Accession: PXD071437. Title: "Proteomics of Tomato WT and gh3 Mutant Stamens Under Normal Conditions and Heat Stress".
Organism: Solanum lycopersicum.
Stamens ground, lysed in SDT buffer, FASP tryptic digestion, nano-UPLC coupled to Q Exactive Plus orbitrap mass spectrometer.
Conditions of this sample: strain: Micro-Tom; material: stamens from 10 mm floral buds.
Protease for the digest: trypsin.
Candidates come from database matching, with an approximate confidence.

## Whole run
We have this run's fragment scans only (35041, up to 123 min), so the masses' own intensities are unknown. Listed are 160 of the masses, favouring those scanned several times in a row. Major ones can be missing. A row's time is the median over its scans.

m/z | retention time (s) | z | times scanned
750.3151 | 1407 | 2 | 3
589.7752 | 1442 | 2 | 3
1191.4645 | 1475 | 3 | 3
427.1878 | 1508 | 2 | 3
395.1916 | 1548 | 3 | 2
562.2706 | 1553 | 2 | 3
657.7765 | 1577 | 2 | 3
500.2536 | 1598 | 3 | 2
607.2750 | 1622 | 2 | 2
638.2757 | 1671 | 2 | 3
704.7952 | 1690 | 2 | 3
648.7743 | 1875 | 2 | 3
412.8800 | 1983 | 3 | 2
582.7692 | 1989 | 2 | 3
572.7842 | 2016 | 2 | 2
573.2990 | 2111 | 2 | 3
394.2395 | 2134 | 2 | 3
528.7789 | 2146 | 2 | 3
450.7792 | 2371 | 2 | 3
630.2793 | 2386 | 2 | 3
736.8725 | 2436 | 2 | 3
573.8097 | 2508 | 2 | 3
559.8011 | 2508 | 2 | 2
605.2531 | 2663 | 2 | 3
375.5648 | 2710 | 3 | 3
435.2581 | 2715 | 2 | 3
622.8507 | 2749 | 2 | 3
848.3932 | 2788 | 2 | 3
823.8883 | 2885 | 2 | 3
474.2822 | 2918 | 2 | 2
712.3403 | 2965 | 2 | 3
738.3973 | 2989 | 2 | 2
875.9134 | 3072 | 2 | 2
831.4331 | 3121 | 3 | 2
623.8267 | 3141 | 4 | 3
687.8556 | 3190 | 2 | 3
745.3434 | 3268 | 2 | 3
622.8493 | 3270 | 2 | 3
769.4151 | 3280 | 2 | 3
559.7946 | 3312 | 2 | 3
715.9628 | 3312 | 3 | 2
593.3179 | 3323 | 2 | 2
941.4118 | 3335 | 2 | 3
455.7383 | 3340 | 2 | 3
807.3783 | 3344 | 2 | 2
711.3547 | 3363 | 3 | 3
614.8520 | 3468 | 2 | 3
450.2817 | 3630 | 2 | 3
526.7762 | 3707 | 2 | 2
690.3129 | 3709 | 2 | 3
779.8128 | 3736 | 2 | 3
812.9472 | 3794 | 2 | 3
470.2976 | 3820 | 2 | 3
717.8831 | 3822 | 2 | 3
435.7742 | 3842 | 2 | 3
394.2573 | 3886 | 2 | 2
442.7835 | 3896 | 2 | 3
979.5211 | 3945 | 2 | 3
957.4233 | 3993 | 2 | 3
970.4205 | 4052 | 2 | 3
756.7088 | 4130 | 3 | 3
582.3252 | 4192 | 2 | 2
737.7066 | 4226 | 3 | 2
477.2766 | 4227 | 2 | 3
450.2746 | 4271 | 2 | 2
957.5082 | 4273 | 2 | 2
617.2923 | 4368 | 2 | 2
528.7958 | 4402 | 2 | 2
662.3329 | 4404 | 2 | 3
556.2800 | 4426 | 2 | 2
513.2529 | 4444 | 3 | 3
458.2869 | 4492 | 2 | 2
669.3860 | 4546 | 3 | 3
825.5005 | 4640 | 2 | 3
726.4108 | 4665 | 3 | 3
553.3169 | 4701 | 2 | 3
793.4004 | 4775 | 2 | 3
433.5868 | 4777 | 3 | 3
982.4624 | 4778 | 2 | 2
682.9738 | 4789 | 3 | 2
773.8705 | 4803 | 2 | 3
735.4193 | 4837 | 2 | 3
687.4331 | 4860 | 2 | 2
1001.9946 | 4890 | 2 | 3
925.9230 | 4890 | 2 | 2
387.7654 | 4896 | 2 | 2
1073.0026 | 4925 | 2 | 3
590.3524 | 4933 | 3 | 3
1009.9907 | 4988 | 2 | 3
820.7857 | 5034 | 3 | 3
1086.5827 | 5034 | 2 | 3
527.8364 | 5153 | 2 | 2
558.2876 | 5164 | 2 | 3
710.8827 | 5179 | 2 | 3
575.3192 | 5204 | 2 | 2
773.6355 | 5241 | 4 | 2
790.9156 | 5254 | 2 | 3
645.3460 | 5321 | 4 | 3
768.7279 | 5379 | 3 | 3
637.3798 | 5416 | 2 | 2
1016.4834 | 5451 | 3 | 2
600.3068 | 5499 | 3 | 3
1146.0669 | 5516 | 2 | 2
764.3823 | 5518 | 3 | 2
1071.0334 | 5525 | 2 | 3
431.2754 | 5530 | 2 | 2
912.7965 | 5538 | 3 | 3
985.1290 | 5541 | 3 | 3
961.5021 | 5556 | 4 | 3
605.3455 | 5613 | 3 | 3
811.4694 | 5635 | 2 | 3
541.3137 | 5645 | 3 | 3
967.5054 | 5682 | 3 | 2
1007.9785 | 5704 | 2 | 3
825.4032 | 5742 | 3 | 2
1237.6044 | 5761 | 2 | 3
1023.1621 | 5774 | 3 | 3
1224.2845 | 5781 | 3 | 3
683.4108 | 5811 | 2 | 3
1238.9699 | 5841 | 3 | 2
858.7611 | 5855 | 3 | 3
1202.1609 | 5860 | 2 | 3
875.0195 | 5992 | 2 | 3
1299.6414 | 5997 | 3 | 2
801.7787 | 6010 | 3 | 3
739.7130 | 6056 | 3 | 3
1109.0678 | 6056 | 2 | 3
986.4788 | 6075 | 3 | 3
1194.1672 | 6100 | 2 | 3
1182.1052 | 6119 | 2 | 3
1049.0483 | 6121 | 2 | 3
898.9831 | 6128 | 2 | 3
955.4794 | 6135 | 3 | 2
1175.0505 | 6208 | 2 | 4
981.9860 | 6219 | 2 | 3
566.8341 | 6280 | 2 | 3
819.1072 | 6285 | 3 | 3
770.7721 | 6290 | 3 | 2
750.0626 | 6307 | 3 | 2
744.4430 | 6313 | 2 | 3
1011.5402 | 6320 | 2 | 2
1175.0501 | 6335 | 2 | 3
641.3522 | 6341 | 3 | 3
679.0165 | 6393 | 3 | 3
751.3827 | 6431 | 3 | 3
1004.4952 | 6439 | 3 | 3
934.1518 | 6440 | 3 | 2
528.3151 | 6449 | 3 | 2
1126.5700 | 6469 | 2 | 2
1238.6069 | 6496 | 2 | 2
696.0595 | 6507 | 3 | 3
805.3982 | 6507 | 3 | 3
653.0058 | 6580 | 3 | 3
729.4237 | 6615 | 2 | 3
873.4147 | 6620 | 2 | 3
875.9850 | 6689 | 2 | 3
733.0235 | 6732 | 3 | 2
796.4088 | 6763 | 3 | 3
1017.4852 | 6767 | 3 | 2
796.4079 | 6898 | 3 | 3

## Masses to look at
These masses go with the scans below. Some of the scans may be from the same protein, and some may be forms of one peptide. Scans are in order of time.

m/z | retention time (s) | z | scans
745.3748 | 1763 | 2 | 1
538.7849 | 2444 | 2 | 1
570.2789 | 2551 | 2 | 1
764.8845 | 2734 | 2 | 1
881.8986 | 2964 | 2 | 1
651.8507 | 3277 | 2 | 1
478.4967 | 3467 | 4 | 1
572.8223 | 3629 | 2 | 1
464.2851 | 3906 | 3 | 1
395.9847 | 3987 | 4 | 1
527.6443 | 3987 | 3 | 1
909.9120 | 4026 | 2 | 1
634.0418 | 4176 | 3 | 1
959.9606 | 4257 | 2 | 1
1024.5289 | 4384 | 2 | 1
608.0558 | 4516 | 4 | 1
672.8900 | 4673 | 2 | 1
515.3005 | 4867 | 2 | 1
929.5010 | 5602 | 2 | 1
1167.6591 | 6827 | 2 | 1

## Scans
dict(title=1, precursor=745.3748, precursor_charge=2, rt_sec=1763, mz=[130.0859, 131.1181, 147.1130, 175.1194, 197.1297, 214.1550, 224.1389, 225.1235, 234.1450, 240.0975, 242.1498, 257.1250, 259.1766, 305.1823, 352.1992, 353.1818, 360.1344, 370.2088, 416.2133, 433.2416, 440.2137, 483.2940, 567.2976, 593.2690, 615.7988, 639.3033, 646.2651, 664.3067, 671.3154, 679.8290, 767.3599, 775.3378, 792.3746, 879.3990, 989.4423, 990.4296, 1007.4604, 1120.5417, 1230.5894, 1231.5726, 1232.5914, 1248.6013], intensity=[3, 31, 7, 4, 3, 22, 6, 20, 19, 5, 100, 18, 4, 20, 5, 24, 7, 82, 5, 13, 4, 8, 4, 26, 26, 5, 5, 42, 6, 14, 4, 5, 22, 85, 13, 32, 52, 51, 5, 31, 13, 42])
Identified fragments:
130.0859 y1-NH3
147.1130 y1
214.1550 a2
224.1389 b2-H2O
225.1235 b2-NH3
234.1450 y2
242.1498 b2
257.1250 internal-QQ
305.1823 y3
352.1992 b3-H2O
353.1818 b3-NH3
360.1344 internal-QAC(+57.02)
370.2088 b3
416.2133 y4-NH3
433.2416 y4
483.2940 b4
593.2690 y5
615.7988 y11-H2O++
664.3067 y6
679.8290 y12-H2O++
775.3378 y7-NH3
792.3746 y7
879.3990 y8
989.4423 y9-H2O
990.4296 y9-NH3
1007.4604 y9
1120.5417 y10
1230.5894 y11-H2O
1231.5726 y11-NH3
1248.6013 y11
Best match: IQQLQSQAC(+57.02)QASK
Posterior probability: 0.99

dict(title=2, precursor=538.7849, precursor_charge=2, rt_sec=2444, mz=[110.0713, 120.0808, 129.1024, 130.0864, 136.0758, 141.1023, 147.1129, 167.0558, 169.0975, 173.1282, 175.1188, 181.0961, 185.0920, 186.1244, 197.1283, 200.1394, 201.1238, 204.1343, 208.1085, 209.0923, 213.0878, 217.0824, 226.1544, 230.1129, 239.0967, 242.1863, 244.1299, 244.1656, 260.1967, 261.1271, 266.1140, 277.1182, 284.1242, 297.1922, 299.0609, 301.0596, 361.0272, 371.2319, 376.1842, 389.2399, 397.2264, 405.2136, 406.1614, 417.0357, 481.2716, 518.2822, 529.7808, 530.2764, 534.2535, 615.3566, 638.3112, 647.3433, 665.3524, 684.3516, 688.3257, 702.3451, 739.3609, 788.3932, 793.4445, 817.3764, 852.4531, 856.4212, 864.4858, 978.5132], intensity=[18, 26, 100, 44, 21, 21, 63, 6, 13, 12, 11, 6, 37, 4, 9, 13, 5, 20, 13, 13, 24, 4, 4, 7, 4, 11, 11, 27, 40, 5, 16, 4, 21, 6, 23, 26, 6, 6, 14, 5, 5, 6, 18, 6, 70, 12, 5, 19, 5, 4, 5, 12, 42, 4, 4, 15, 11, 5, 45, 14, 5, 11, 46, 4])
Identified fragments:
120.0808 imm. F
129.1024 y1-H2O
130.0864 y1-NH3
141.1023 internal-PA-CO
147.1129 y1
169.0975 internal-PA
185.0920 a2
200.1394 internal-AK
213.0878 b2
242.1863 y2-H2O
260.1967 y2
266.1140 b3-H2O
277.1182 internal-FE
284.1242 b3
297.1922 internal-PAK
371.2319 y3-H2O
389.2399 y3
397.2264 y6++
405.2136 internal-KFE
406.1614 internal-FEE
481.2716 y8++
518.2822 y4
529.7808 prec-H2O++
530.2764 prec-NH3++
534.2535 internal-KFEE
647.3433 y5-H2O
665.3524 y5
688.3257 b6
702.3451 internal-PAKFEE
793.4445 y6
817.3764 b7
864.4858 y7
Best match: DPAKFEELK
Posterior probability: 0.99

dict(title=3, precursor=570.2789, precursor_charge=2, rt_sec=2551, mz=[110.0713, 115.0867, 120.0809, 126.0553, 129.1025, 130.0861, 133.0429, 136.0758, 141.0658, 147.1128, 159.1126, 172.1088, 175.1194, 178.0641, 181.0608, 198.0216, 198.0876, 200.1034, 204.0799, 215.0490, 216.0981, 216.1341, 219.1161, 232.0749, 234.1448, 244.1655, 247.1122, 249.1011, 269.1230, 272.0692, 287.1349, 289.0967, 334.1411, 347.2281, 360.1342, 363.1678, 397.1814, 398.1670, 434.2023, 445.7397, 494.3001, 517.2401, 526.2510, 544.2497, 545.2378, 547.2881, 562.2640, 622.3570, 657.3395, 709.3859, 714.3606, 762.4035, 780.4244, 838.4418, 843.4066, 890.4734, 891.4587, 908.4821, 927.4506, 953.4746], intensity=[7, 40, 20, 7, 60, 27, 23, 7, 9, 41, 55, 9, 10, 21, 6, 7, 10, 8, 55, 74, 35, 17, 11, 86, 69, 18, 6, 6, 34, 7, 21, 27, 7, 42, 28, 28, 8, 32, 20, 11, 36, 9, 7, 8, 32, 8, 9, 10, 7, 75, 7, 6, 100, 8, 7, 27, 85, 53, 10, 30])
Identified fragments:
120.0809 imm. F
129.1025 y1-H2O
130.0861 y1-NH3
133.0429 imm. C(cam)
147.1128 y1
172.1088 internal-QA-CO
198.0876 internal-SQ-H2O
200.1034 internal-QA
204.0799 a2
216.0981 internal-SQ
216.1341 y2-H2O
232.0749 b2
234.1448 y2
269.1230 internal-QAS-H2O
287.1349 internal-QAS
289.0967 internal-C(+57.02)Q
347.2281 y3
360.1342 b3
363.1678 internal-SQF
434.2023 internal-ASQF
445.7397 y8-H2O++
494.3001 y4
526.2510 y9-NH3++
622.3570 y5
709.3859 y6
780.4244 y7
890.4734 y8-H2O
891.4587 y8-NH3
908.4821 y8
Best match: AC(+57.02)QASQFLSK
Posterior probability: 0.99

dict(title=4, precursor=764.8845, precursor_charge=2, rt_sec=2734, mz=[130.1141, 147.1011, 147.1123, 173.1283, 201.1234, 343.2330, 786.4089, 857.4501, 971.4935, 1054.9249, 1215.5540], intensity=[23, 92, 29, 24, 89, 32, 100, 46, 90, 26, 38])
Identified fragments:
147.1123 y1
173.1283 a2
201.1234 b2
343.2330 y3
786.4089 y7
857.4501 y8
971.4935 y9
1215.5540 y11
Best match: LSLDENASQNNPVK
Posterior probability: 0.99

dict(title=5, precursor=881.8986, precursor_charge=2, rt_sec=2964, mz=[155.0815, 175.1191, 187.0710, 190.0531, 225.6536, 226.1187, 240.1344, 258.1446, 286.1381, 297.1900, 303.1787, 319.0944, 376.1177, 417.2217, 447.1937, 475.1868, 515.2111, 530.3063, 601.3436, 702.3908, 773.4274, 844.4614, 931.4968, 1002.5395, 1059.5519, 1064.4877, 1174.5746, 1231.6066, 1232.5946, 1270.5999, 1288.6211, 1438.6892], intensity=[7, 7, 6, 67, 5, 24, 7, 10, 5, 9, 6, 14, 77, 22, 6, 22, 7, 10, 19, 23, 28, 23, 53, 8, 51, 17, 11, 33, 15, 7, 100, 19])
Identified fragments:
175.1191 y1
187.0710 internal-EG
190.0531 b1
286.1381 internal-EGV
303.1787 y2
319.0944 b2
376.1177 b3
417.2217 y3
447.1937 a4
475.1868 b4
530.3063 y4
601.3436 y5
702.3908 y6
773.4274 y7
844.4614 y8
931.4968 y9
1002.5395 y10
1059.5519 y11
1174.5746 y12
1231.6066 y13
1270.5999 y14-H2O
1288.6211 y14
Best match: (+42.01)-M(+15.99)EGVGGDGASAATALNQR
Posterior probability: 0.90

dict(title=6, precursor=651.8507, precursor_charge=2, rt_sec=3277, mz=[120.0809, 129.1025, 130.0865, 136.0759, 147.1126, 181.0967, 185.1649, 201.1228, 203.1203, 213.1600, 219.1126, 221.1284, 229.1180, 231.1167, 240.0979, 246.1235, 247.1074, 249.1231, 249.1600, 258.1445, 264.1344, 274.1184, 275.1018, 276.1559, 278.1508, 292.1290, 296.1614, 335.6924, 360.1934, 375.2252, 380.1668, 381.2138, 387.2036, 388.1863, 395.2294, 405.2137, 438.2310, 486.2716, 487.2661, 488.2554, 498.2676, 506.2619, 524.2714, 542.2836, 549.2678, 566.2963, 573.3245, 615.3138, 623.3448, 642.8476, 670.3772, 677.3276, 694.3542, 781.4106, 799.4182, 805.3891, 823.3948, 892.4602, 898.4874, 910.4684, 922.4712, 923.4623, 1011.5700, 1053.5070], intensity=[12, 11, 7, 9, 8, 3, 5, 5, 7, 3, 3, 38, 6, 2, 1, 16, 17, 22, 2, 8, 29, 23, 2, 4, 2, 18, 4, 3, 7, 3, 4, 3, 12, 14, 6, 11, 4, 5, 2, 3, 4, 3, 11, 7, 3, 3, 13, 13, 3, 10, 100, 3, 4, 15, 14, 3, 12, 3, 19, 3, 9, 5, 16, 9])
Identified fragments:
129.1025 y1-H2O
130.0865 y1-NH3
136.0759 imm. Y
147.1126 y1
185.1649 internal-IV-CO
201.1228 internal-TV
213.1600 internal-IV
229.1180 internal-VE
258.1445 y2-H2O
264.1344 a2
274.1184 b2-H2O
275.1018 b2-NH3
276.1559 y2
278.1508 internal-PPT-H2O
292.1290 b2
296.1614 internal-PPT
335.6924 y6++
375.2252 y3
387.2036 b3-H2O
388.1863 b3-NH3
395.2294 internal-PPTV
405.2137 b3
486.2716 b4-H2O
524.2714 internal-PPTVE
573.3245 y5
615.3138 b5-H2O
642.8476 prec-H2O++
670.3772 y6
781.4106 y7-H2O
799.4182 y7
898.4874 y8
910.4684 b8-H2O
1011.5700 y9
Best match: QYIVEPPTVEK
Posterior probability: 0.99

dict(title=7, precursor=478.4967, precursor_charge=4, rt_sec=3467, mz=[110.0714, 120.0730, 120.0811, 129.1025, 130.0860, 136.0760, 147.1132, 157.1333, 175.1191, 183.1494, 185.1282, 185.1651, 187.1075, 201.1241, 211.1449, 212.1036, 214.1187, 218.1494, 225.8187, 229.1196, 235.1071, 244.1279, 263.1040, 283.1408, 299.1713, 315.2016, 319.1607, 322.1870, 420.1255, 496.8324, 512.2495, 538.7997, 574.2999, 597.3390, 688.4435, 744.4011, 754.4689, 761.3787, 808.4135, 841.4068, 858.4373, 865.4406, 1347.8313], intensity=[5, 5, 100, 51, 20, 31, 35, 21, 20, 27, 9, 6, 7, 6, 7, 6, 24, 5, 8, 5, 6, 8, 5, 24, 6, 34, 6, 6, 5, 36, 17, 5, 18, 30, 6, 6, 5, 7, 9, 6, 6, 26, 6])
Identified fragments:
120.0811 imm. F
129.1025 y1-H2O
130.0860 y1-NH3
136.0760 imm. Y
147.1132 y1
183.1494 internal-PL-CO
201.1241 y2-NH3
211.1449 internal-PL
212.1036 internal-PGG
218.1494 y2
235.1071 internal-FD-CO
244.1279 internal-KD
263.1040 internal-FD
283.1408 internal-PGGA
315.2016 y3
574.2999 b6
808.4135 y7
865.4406 y8
Best match: KYPGGAFDPLGYSKDPAK
Posterior probability: 0.90

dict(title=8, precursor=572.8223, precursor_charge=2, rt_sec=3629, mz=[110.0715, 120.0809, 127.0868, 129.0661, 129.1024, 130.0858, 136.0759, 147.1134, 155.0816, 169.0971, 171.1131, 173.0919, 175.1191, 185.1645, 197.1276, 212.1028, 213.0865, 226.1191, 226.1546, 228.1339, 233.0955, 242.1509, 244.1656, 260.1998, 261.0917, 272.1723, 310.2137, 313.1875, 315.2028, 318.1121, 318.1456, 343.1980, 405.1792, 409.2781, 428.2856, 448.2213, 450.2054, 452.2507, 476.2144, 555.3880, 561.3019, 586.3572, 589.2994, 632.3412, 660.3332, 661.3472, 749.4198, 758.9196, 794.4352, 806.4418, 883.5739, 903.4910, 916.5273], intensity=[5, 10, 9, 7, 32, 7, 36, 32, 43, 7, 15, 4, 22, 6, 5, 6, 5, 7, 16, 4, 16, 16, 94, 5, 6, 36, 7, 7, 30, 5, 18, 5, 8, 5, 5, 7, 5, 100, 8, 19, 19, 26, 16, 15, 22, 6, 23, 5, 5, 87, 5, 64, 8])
Identified fragments:
127.0868 internal-PG-CO
129.0661 b2
129.1024 y1-H2O
130.0858 y1-NH3
136.0759 imm. Y
147.1134 y1
155.0816 internal-PG
169.0971 internal-AP
171.1131 internal-GL
226.1546 y2-H2O
242.1509 b3
244.1656 y2
315.2028 y3
318.1456 internal-PGY
343.1980 internal-SALA
405.1792 internal-PGYS
428.2856 y4
452.2507 y9++
476.2144 internal-PGYSA
586.3572 y6
589.2994 internal-PGYSAL
749.4198 y7
806.4418 y8
903.4910 y9
Best match: AGLPGYSALAPK
Posterior probability: 0.99

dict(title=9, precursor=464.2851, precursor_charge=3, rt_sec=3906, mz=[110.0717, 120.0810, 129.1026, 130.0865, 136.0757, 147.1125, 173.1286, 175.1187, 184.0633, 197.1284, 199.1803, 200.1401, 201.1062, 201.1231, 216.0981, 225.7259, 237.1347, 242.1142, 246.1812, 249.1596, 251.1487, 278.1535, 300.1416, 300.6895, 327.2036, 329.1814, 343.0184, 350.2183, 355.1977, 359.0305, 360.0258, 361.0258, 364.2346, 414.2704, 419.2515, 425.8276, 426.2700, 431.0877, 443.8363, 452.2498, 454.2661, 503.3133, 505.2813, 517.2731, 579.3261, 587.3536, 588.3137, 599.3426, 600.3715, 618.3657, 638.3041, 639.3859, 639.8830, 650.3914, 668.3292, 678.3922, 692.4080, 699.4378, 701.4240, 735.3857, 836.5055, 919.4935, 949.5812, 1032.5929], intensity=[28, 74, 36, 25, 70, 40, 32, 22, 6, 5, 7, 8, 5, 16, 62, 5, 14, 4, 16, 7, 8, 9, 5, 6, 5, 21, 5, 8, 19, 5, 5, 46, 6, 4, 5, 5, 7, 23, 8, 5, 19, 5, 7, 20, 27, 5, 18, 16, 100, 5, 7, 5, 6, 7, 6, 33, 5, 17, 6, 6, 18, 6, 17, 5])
Identified fragments:
110.0717 imm. H
129.1026 y1-H2O
130.0865 y1-NH3
147.1125 y1
173.1286 a2
201.1231 b2
242.1142 internal-PGS
246.1812 y2
300.6895 y6++
329.1814 b3
350.2183 internal-LHV
355.1977 internal-PGSI
364.2346 internal-ILH
454.2661 internal-PGSIV
503.3133 y5
587.3536 y11-NH3++
600.3715 y6
639.3859 y12++
639.8830 y12++ 13C
692.4080 b6
699.4378 y7
836.5055 y8
949.5812 y9
1032.5929 b10
Best match: ISQILHVPGSIVK
Posterior probability: 0.99

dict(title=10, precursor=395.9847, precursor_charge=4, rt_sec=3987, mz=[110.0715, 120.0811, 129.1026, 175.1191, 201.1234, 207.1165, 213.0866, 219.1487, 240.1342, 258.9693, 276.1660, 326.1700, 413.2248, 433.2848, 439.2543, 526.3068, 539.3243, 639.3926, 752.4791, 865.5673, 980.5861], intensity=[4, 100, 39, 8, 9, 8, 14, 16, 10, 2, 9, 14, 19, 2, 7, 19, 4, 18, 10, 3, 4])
Identified fragments:
110.0715 imm. H
120.0811 imm. F
175.1191 y1
207.1165 y3++
213.0866 internal-PD
219.1487 a2
276.1660 y2
326.1700 internal-PDL
413.2248 y3
433.2848 y7++
439.2543 internal-PDLL
526.3068 y4
539.3243 y9++
639.3926 y5
752.4791 y6
865.5673 y7
980.5861 y8
Best match: FVEKPDLLLLHTR
Posterior probability: 0.99

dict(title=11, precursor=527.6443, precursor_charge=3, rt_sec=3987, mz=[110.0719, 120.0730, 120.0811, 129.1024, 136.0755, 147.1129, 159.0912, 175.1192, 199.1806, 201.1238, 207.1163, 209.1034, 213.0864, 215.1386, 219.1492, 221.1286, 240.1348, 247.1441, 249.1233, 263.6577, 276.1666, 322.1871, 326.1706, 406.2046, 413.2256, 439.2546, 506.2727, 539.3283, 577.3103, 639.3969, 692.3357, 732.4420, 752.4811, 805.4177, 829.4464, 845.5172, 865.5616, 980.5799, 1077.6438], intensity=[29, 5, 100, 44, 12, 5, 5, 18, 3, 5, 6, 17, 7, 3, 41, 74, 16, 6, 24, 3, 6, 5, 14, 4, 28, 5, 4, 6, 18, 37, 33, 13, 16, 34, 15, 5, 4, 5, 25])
Same neutral mass as scan 10, at another charge and at about the same time. Shared peaks include scan 10's y2, y3, y3++, y5, y6, y7, y8 and y9++.
Identified fragments:
110.0719 imm. H
120.0811 imm. F
175.1192 y1
207.1163 y3++
213.0864 internal-PD
219.1492 a2
247.1441 b2
263.6577 y4++
276.1666 y2
326.1706 internal-PDL
413.2256 y3
439.2546 internal-PDLL
539.3283 y9++
639.3969 y5
752.4811 y6
829.4464 b7
865.5616 y7
980.5799 y8
1077.6438 y9
Best match: FVEKPDLLLLHTR
Posterior probability: 0.99

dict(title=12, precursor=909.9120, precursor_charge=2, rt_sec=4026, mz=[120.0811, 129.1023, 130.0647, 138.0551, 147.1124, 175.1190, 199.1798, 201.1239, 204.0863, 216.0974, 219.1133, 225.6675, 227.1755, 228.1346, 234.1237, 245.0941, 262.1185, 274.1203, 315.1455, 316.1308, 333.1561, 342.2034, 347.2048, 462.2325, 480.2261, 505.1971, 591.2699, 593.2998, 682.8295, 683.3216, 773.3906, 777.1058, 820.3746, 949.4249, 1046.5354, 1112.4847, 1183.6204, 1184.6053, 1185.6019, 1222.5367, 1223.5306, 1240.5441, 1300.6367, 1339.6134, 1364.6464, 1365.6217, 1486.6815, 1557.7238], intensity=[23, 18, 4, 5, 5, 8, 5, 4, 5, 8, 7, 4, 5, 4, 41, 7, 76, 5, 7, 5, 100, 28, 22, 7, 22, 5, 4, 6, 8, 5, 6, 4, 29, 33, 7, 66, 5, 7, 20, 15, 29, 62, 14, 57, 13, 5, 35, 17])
Identified fragments:
120.0811 imm. F
175.1190 y1
219.1133 internal-FA
228.1346 internal-VQ
234.1237 a2
245.0941 b2-NH3
262.1185 b2
315.1455 b3-H2O
316.1308 b3-NH3
333.1561 b3
347.2048 y3
462.2325 y4
480.2261 b4
591.2699 y5
820.3746 y7
949.4249 y8
1112.4847 y9
1222.5367 y10-H2O
1223.5306 y10-NH3
1240.5441 y10
1339.6134 y11
1486.6815 y12
1557.7238 y13
Best match: NFAFVQYETQEDATR
Posterior probability: 0.90

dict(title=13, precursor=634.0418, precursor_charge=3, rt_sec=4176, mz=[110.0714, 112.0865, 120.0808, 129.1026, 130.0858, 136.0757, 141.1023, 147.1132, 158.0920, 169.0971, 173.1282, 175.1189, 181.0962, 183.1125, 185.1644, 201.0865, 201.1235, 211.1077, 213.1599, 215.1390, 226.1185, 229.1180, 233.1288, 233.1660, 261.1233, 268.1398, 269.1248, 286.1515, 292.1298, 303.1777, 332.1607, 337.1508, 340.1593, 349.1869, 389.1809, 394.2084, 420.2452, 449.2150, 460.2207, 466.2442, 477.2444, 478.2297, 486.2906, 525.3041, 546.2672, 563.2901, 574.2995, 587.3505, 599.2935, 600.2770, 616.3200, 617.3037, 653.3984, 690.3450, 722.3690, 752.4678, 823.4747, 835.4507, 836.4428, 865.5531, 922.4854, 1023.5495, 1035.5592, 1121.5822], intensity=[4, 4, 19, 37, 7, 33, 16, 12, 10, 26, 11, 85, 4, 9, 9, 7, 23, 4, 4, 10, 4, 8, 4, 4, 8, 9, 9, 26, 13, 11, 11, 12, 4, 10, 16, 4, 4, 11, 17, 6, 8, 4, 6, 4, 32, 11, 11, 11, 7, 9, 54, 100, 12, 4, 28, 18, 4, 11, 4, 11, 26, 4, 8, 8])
Identified fragments:
129.1026 y1-H2O
130.0858 y1-NH3
147.1132 y1
185.1644 a2
213.1599 b2
420.2452 y4
653.3984 b7
722.3690 y7
752.4678 b8
835.4507 y8
865.5531 b9
922.4854 y9
Best match: VLKPGGTVLLSLSSQSVSK
Posterior probability: 0.99

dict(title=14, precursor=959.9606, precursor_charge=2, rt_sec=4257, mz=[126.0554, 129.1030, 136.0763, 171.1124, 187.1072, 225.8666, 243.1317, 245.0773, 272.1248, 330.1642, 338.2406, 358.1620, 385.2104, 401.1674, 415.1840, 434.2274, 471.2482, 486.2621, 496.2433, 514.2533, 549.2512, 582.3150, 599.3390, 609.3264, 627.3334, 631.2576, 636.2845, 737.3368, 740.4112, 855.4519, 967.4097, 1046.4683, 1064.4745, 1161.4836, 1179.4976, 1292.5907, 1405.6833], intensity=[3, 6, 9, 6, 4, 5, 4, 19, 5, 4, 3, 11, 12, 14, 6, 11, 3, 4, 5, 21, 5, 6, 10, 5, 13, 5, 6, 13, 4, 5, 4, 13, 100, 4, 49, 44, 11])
Identified fragments:
129.1030 y1-H2O
171.1124 b2
245.0773 internal-DE
272.1248 internal-GVD
358.1620 internal-DEI
385.2104 b4
401.1674 internal-GVDE
434.2274 y4
471.2482 internal-DEIL
496.2433 b5-H2O
514.2533 b5
549.2512 y5
599.3390 a6
609.3264 b6-H2O
627.3334 b6
631.2576 internal-PTETSD
636.2845 y6
737.3368 y7
740.4112 b7
855.4519 b8
967.4097 y9
1046.4683 y10-H2O
1064.4745 y10
1161.4836 y11-H2O
1179.4976 y11
1292.5907 y12
1405.6833 y13
Best match: IGVDEILDPTETSDASEK
Posterior probability: 0.99

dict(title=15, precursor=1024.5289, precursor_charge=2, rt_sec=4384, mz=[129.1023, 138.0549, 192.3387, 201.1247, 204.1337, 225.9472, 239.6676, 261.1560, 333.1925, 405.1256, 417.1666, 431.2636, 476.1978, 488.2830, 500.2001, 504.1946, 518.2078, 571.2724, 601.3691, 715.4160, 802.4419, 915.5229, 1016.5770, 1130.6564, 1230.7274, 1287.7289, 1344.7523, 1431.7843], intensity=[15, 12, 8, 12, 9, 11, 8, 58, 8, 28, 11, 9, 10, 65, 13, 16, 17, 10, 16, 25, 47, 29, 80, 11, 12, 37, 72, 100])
Identified fragments:
129.1023 y1-H2O
201.1247 b2
204.1337 y2
261.1560 y3
405.1256 internal-SSDD
431.2636 y5
488.2830 y6
500.2001 b5-H2O
518.2078 b5
601.3691 y7
715.4160 y8
802.4419 y9
915.5229 y10
1016.5770 y11
1230.7274 y13
1287.7289 y14
1344.7523 y15
1431.7843 y16
Best match: LSSDDVSGGTITLSNIGGIGGK
Posterior probability: 0.99

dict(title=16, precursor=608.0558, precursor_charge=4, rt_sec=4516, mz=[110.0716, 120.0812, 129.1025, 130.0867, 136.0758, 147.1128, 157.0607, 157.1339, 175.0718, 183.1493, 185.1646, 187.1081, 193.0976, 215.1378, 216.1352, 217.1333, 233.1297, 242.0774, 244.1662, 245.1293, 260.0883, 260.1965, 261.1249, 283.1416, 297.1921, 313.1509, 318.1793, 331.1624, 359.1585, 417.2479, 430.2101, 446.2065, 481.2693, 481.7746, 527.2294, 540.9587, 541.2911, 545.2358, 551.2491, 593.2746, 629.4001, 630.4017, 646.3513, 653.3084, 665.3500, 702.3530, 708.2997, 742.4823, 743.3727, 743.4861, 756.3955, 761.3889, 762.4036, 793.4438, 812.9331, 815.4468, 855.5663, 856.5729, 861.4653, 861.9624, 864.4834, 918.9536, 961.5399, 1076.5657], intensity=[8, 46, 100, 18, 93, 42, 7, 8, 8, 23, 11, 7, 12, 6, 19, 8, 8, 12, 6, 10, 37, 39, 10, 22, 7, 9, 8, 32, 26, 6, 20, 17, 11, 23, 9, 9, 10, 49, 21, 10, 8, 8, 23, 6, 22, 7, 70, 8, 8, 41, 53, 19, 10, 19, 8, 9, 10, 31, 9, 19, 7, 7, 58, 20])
Compared with scan 2, the neutral mass is about 1352.64 Da heavier. The peaks in common include scan 2's y1, y2, y5, y6, y7 and y8++.
Identified fragments:
120.0812 imm. F
129.1025 y1-H2O
130.0867 y1-NH3
136.0758 imm. Y
147.1128 y1
216.1352 internal-SK
233.1297 a2
260.1965 y2
261.1249 b2
283.1416 internal-PGGA
297.1921 internal-PAK
313.1509 internal-SKD-H2O
331.1624 internal-SKD
430.2101 internal-PGGAF
446.2065 b5
481.2693 y8++
545.2358 internal-PGGAFD
593.2746 b6
646.3513 y11++
665.3500 y5
708.2997 b7
756.3955 y13++
793.4438 y6
812.9331 y14++
861.4653 y15++
864.4834 y7
961.5399 y8
1076.5657 y9
Best match: YPGGAFDPLGYSKDPAKFEELK
Posterior probability: 0.99

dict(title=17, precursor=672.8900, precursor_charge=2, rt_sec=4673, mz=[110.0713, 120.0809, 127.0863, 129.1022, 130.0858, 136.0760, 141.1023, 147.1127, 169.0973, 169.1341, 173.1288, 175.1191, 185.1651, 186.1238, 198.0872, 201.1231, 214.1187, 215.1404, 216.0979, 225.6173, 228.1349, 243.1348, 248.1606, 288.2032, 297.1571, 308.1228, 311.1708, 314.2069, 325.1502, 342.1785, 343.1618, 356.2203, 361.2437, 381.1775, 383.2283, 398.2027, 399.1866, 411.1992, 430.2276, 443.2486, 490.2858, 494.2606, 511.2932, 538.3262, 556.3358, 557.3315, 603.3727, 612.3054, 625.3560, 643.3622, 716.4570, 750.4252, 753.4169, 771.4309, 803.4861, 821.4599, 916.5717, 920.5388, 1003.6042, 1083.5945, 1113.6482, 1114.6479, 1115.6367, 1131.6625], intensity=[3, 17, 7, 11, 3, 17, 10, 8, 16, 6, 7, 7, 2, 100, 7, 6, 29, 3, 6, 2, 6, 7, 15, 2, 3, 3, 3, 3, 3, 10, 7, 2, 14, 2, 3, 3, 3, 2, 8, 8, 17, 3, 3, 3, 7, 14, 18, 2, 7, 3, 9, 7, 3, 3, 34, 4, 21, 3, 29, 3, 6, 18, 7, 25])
Identified fragments:
129.1022 y1-H2O
130.0858 y1-NH3
147.1127 y1
173.1288 internal-SL-CO
186.1238 a2
198.0872 internal-QS-H2O
201.1231 internal-SL
214.1187 b2
215.1404 internal-IT
216.0979 internal-QS
228.1349 internal-VQ
243.1348 internal-LE
248.1606 y2
314.2069 internal-LSI
325.1502 b3-NH3
342.1785 b3
356.2203 internal-ILE
361.2437 y3
411.1992 b4-H2O
443.2486 internal-SILE
490.2858 y4
557.3315 y10-H2O++
603.3727 y5
716.4570 y6
803.4861 y7
916.5717 y8
1003.6042 y9
1113.6482 y10-H2O
1131.6625 y10
Best match: NVQSLSILEITK
Posterior probability: 0.99

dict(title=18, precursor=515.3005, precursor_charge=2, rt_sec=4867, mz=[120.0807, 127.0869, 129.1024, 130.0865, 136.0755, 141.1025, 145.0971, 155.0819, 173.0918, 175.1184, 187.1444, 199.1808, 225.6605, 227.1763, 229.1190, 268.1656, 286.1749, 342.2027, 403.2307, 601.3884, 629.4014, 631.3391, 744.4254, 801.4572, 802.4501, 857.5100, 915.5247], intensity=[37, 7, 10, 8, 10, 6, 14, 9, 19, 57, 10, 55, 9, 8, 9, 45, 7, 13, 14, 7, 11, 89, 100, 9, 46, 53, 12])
Identified fragments:
145.0971 a2
155.0819 b2-H2O
173.0918 b2
175.1184 y1
199.1808 internal-LL-CO
227.1763 internal-LL
229.1190 internal-LD
268.1656 b3-H2O
286.1749 b3
342.2027 internal-LLD
403.2307 y3
631.3391 y5
744.4254 y6
857.5100 y7
Best match: ATLLDLVER
Posterior probability: 0.99

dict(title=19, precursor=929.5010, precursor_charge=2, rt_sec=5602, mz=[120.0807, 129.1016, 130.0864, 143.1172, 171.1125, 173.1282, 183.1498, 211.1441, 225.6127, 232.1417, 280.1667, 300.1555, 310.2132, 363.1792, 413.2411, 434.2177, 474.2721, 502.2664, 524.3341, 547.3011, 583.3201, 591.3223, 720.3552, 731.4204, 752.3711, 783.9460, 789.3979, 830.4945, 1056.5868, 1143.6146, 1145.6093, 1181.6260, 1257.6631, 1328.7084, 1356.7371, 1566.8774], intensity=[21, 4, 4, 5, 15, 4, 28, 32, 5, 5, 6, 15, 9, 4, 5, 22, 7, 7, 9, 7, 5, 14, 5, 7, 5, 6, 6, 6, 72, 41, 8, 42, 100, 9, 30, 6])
Identified fragments:
120.0807 imm. F
143.1172 internal-VA-CO
171.1125 internal-VA
183.1498 internal-PL-CO
211.1441 internal-PL
232.1417 y2
300.1555 internal-EVA
310.2132 internal-PLV
363.1792 y3
413.2411 internal-EVAI
434.2177 y4
474.2721 a5
502.2664 b5
547.3011 y5
583.3201 b6-H2O
731.4204 y7
783.9460 y15++
830.4945 y8
1056.5868 y10
1143.6146 y11
1257.6631 y12
1356.7371 y13
1566.8774 y15
Best match: FGSPLVNSPEVAIIAMGR
Posterior probability: 0.99

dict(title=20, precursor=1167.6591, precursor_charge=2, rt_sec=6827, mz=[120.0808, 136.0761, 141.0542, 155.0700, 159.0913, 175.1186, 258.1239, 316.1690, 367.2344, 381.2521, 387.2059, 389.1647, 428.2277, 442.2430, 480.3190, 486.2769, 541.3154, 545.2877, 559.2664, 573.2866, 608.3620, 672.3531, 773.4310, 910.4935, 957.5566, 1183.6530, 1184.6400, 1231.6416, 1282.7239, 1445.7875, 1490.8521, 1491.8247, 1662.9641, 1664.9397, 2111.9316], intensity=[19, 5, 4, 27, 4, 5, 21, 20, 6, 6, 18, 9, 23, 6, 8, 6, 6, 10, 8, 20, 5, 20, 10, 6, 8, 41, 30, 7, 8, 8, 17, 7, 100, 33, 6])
Identified fragments:
159.0913 imm. W
258.1239 b2
316.1690 internal-AML
367.2344 internal-VPGI
381.2521 internal-LAVP
387.2059 internal-AMLA
389.1647 b3
480.3190 internal-PGIIV
545.2877 a5
573.2866 b5
672.3531 b6
773.4310 y7
957.5566 y9
1183.6530 y11
1282.7239 y12
1662.9641 y16
Best match: WAMLAVPGIIVPEALGLGNWVK
Posterior probability: 0.90

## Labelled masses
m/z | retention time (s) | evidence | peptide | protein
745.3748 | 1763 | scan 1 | IQQLQSQAC(+57.02)QASK | Uncharacterized protein (A0A3Q7HAJ7)
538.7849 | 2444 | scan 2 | DPAKFEELK | CAB6A
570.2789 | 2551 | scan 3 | AC(+57.02)QASQFLSK | a variant or close relative of Uncharacterized protein (A0A3Q7HAJ7)
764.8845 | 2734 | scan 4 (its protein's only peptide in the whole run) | LSLDENASQNNPVK | TPX2 C-terminal domain-containing protein (A0A3Q7GX12) (rests on one peptide)
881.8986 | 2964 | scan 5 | (+42.01)-M(+15.99)EGVGGDGASAATALNQR | Protein RER1 (A0A3Q7ETG7)
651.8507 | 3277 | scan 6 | QYIVEPPTVEK | Uncharacterized protein (A0A3Q7HAJ7)
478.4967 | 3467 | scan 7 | KYPGGAFDPLGYSKDPAK | CAB6A
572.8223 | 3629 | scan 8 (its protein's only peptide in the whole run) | AGLPGYSALAPK | Cytochrome c oxidase assembly factor 3 mitochondrial coiled-coil domain-containing protein (A0A3Q7GWA7) (rests on one peptide)
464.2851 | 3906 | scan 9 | ISQILHVPGSIVK | Dihydrolipoamide acetyltransferase component of pyruvate dehydrogenase complex (A0A3Q7EFU1)
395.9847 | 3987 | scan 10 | FVEKPDLLLLHTR | Dihydrolipoamide acetyltransferase component of pyruvate dehydrogenase complex (A0A3Q7EFU1)
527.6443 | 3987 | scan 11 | FVEKPDLLLLHTR | Dihydrolipoamide acetyltransferase component of pyruvate dehydrogenase complex (A0A3Q7EFU1)
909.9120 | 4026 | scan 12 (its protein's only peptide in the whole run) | NFAFVQYETQEDATR | Uncharacterized protein (A0A3Q7J109) (rests on one peptide)
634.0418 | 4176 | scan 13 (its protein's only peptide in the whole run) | VLKPGGTVLLSLSSQSVSK | Anamorsin homolog (A0A3Q7HT97) (rests on one peptide)
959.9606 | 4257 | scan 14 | IGVDEILDPTETSDASEK | Dihydrolipoamide acetyltransferase component of pyruvate dehydrogenase complex (A0A3Q7EFU1)
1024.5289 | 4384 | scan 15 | LSSDDVSGGTITLSNIGGIGGK | Dihydrolipoamide acetyltransferase component of pyruvate dehydrogenase complex (A0A3Q7EFU1)
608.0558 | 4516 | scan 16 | YPGGAFDPLGYSKDPAKFEELK | CAB6A
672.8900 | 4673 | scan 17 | NVQSLSILEITK | Dihydrolipoamide acetyltransferase component of pyruvate dehydrogenase complex (A0A3Q7EFU1)
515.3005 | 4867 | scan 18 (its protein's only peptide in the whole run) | ATLLDLVER | Uncharacterized protein (A0A3Q7HV69) (rests on one peptide)
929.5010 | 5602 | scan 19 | FGSPLVNSPEVAIIAMGR | Dihydrolipoamide acetyltransferase component of pyruvate dehydrogenase complex (A0A3Q7EFU1)
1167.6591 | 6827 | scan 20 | WAMLAVPGIIVPEALGLGNWVK | CAB6A

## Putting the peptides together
- Scans 1, 3 and 6: 3 peptides of Uncharacterized protein (A0A3Q7HAJ7) or of its close relatives.
- Scans 2, 7, 16 and 20: 4 peptides of Chlorophyll a-b binding protein 6A, chloroplastic (CAB6A, P12360). These scans cover residues 94-115 and 167-189 of its 246 residues.
- Scans 9, 10, 11, 14, 15, 17 and 19: 6 peptides of Dihydrolipoamide acetyltransferase component of pyruvate dehydrogenase complex (LOC101258692, A0A3Q7EFU1). These scans cover residues 143-155, 163-180, 384-395, 409-448 and 493-505 of its 505 residues.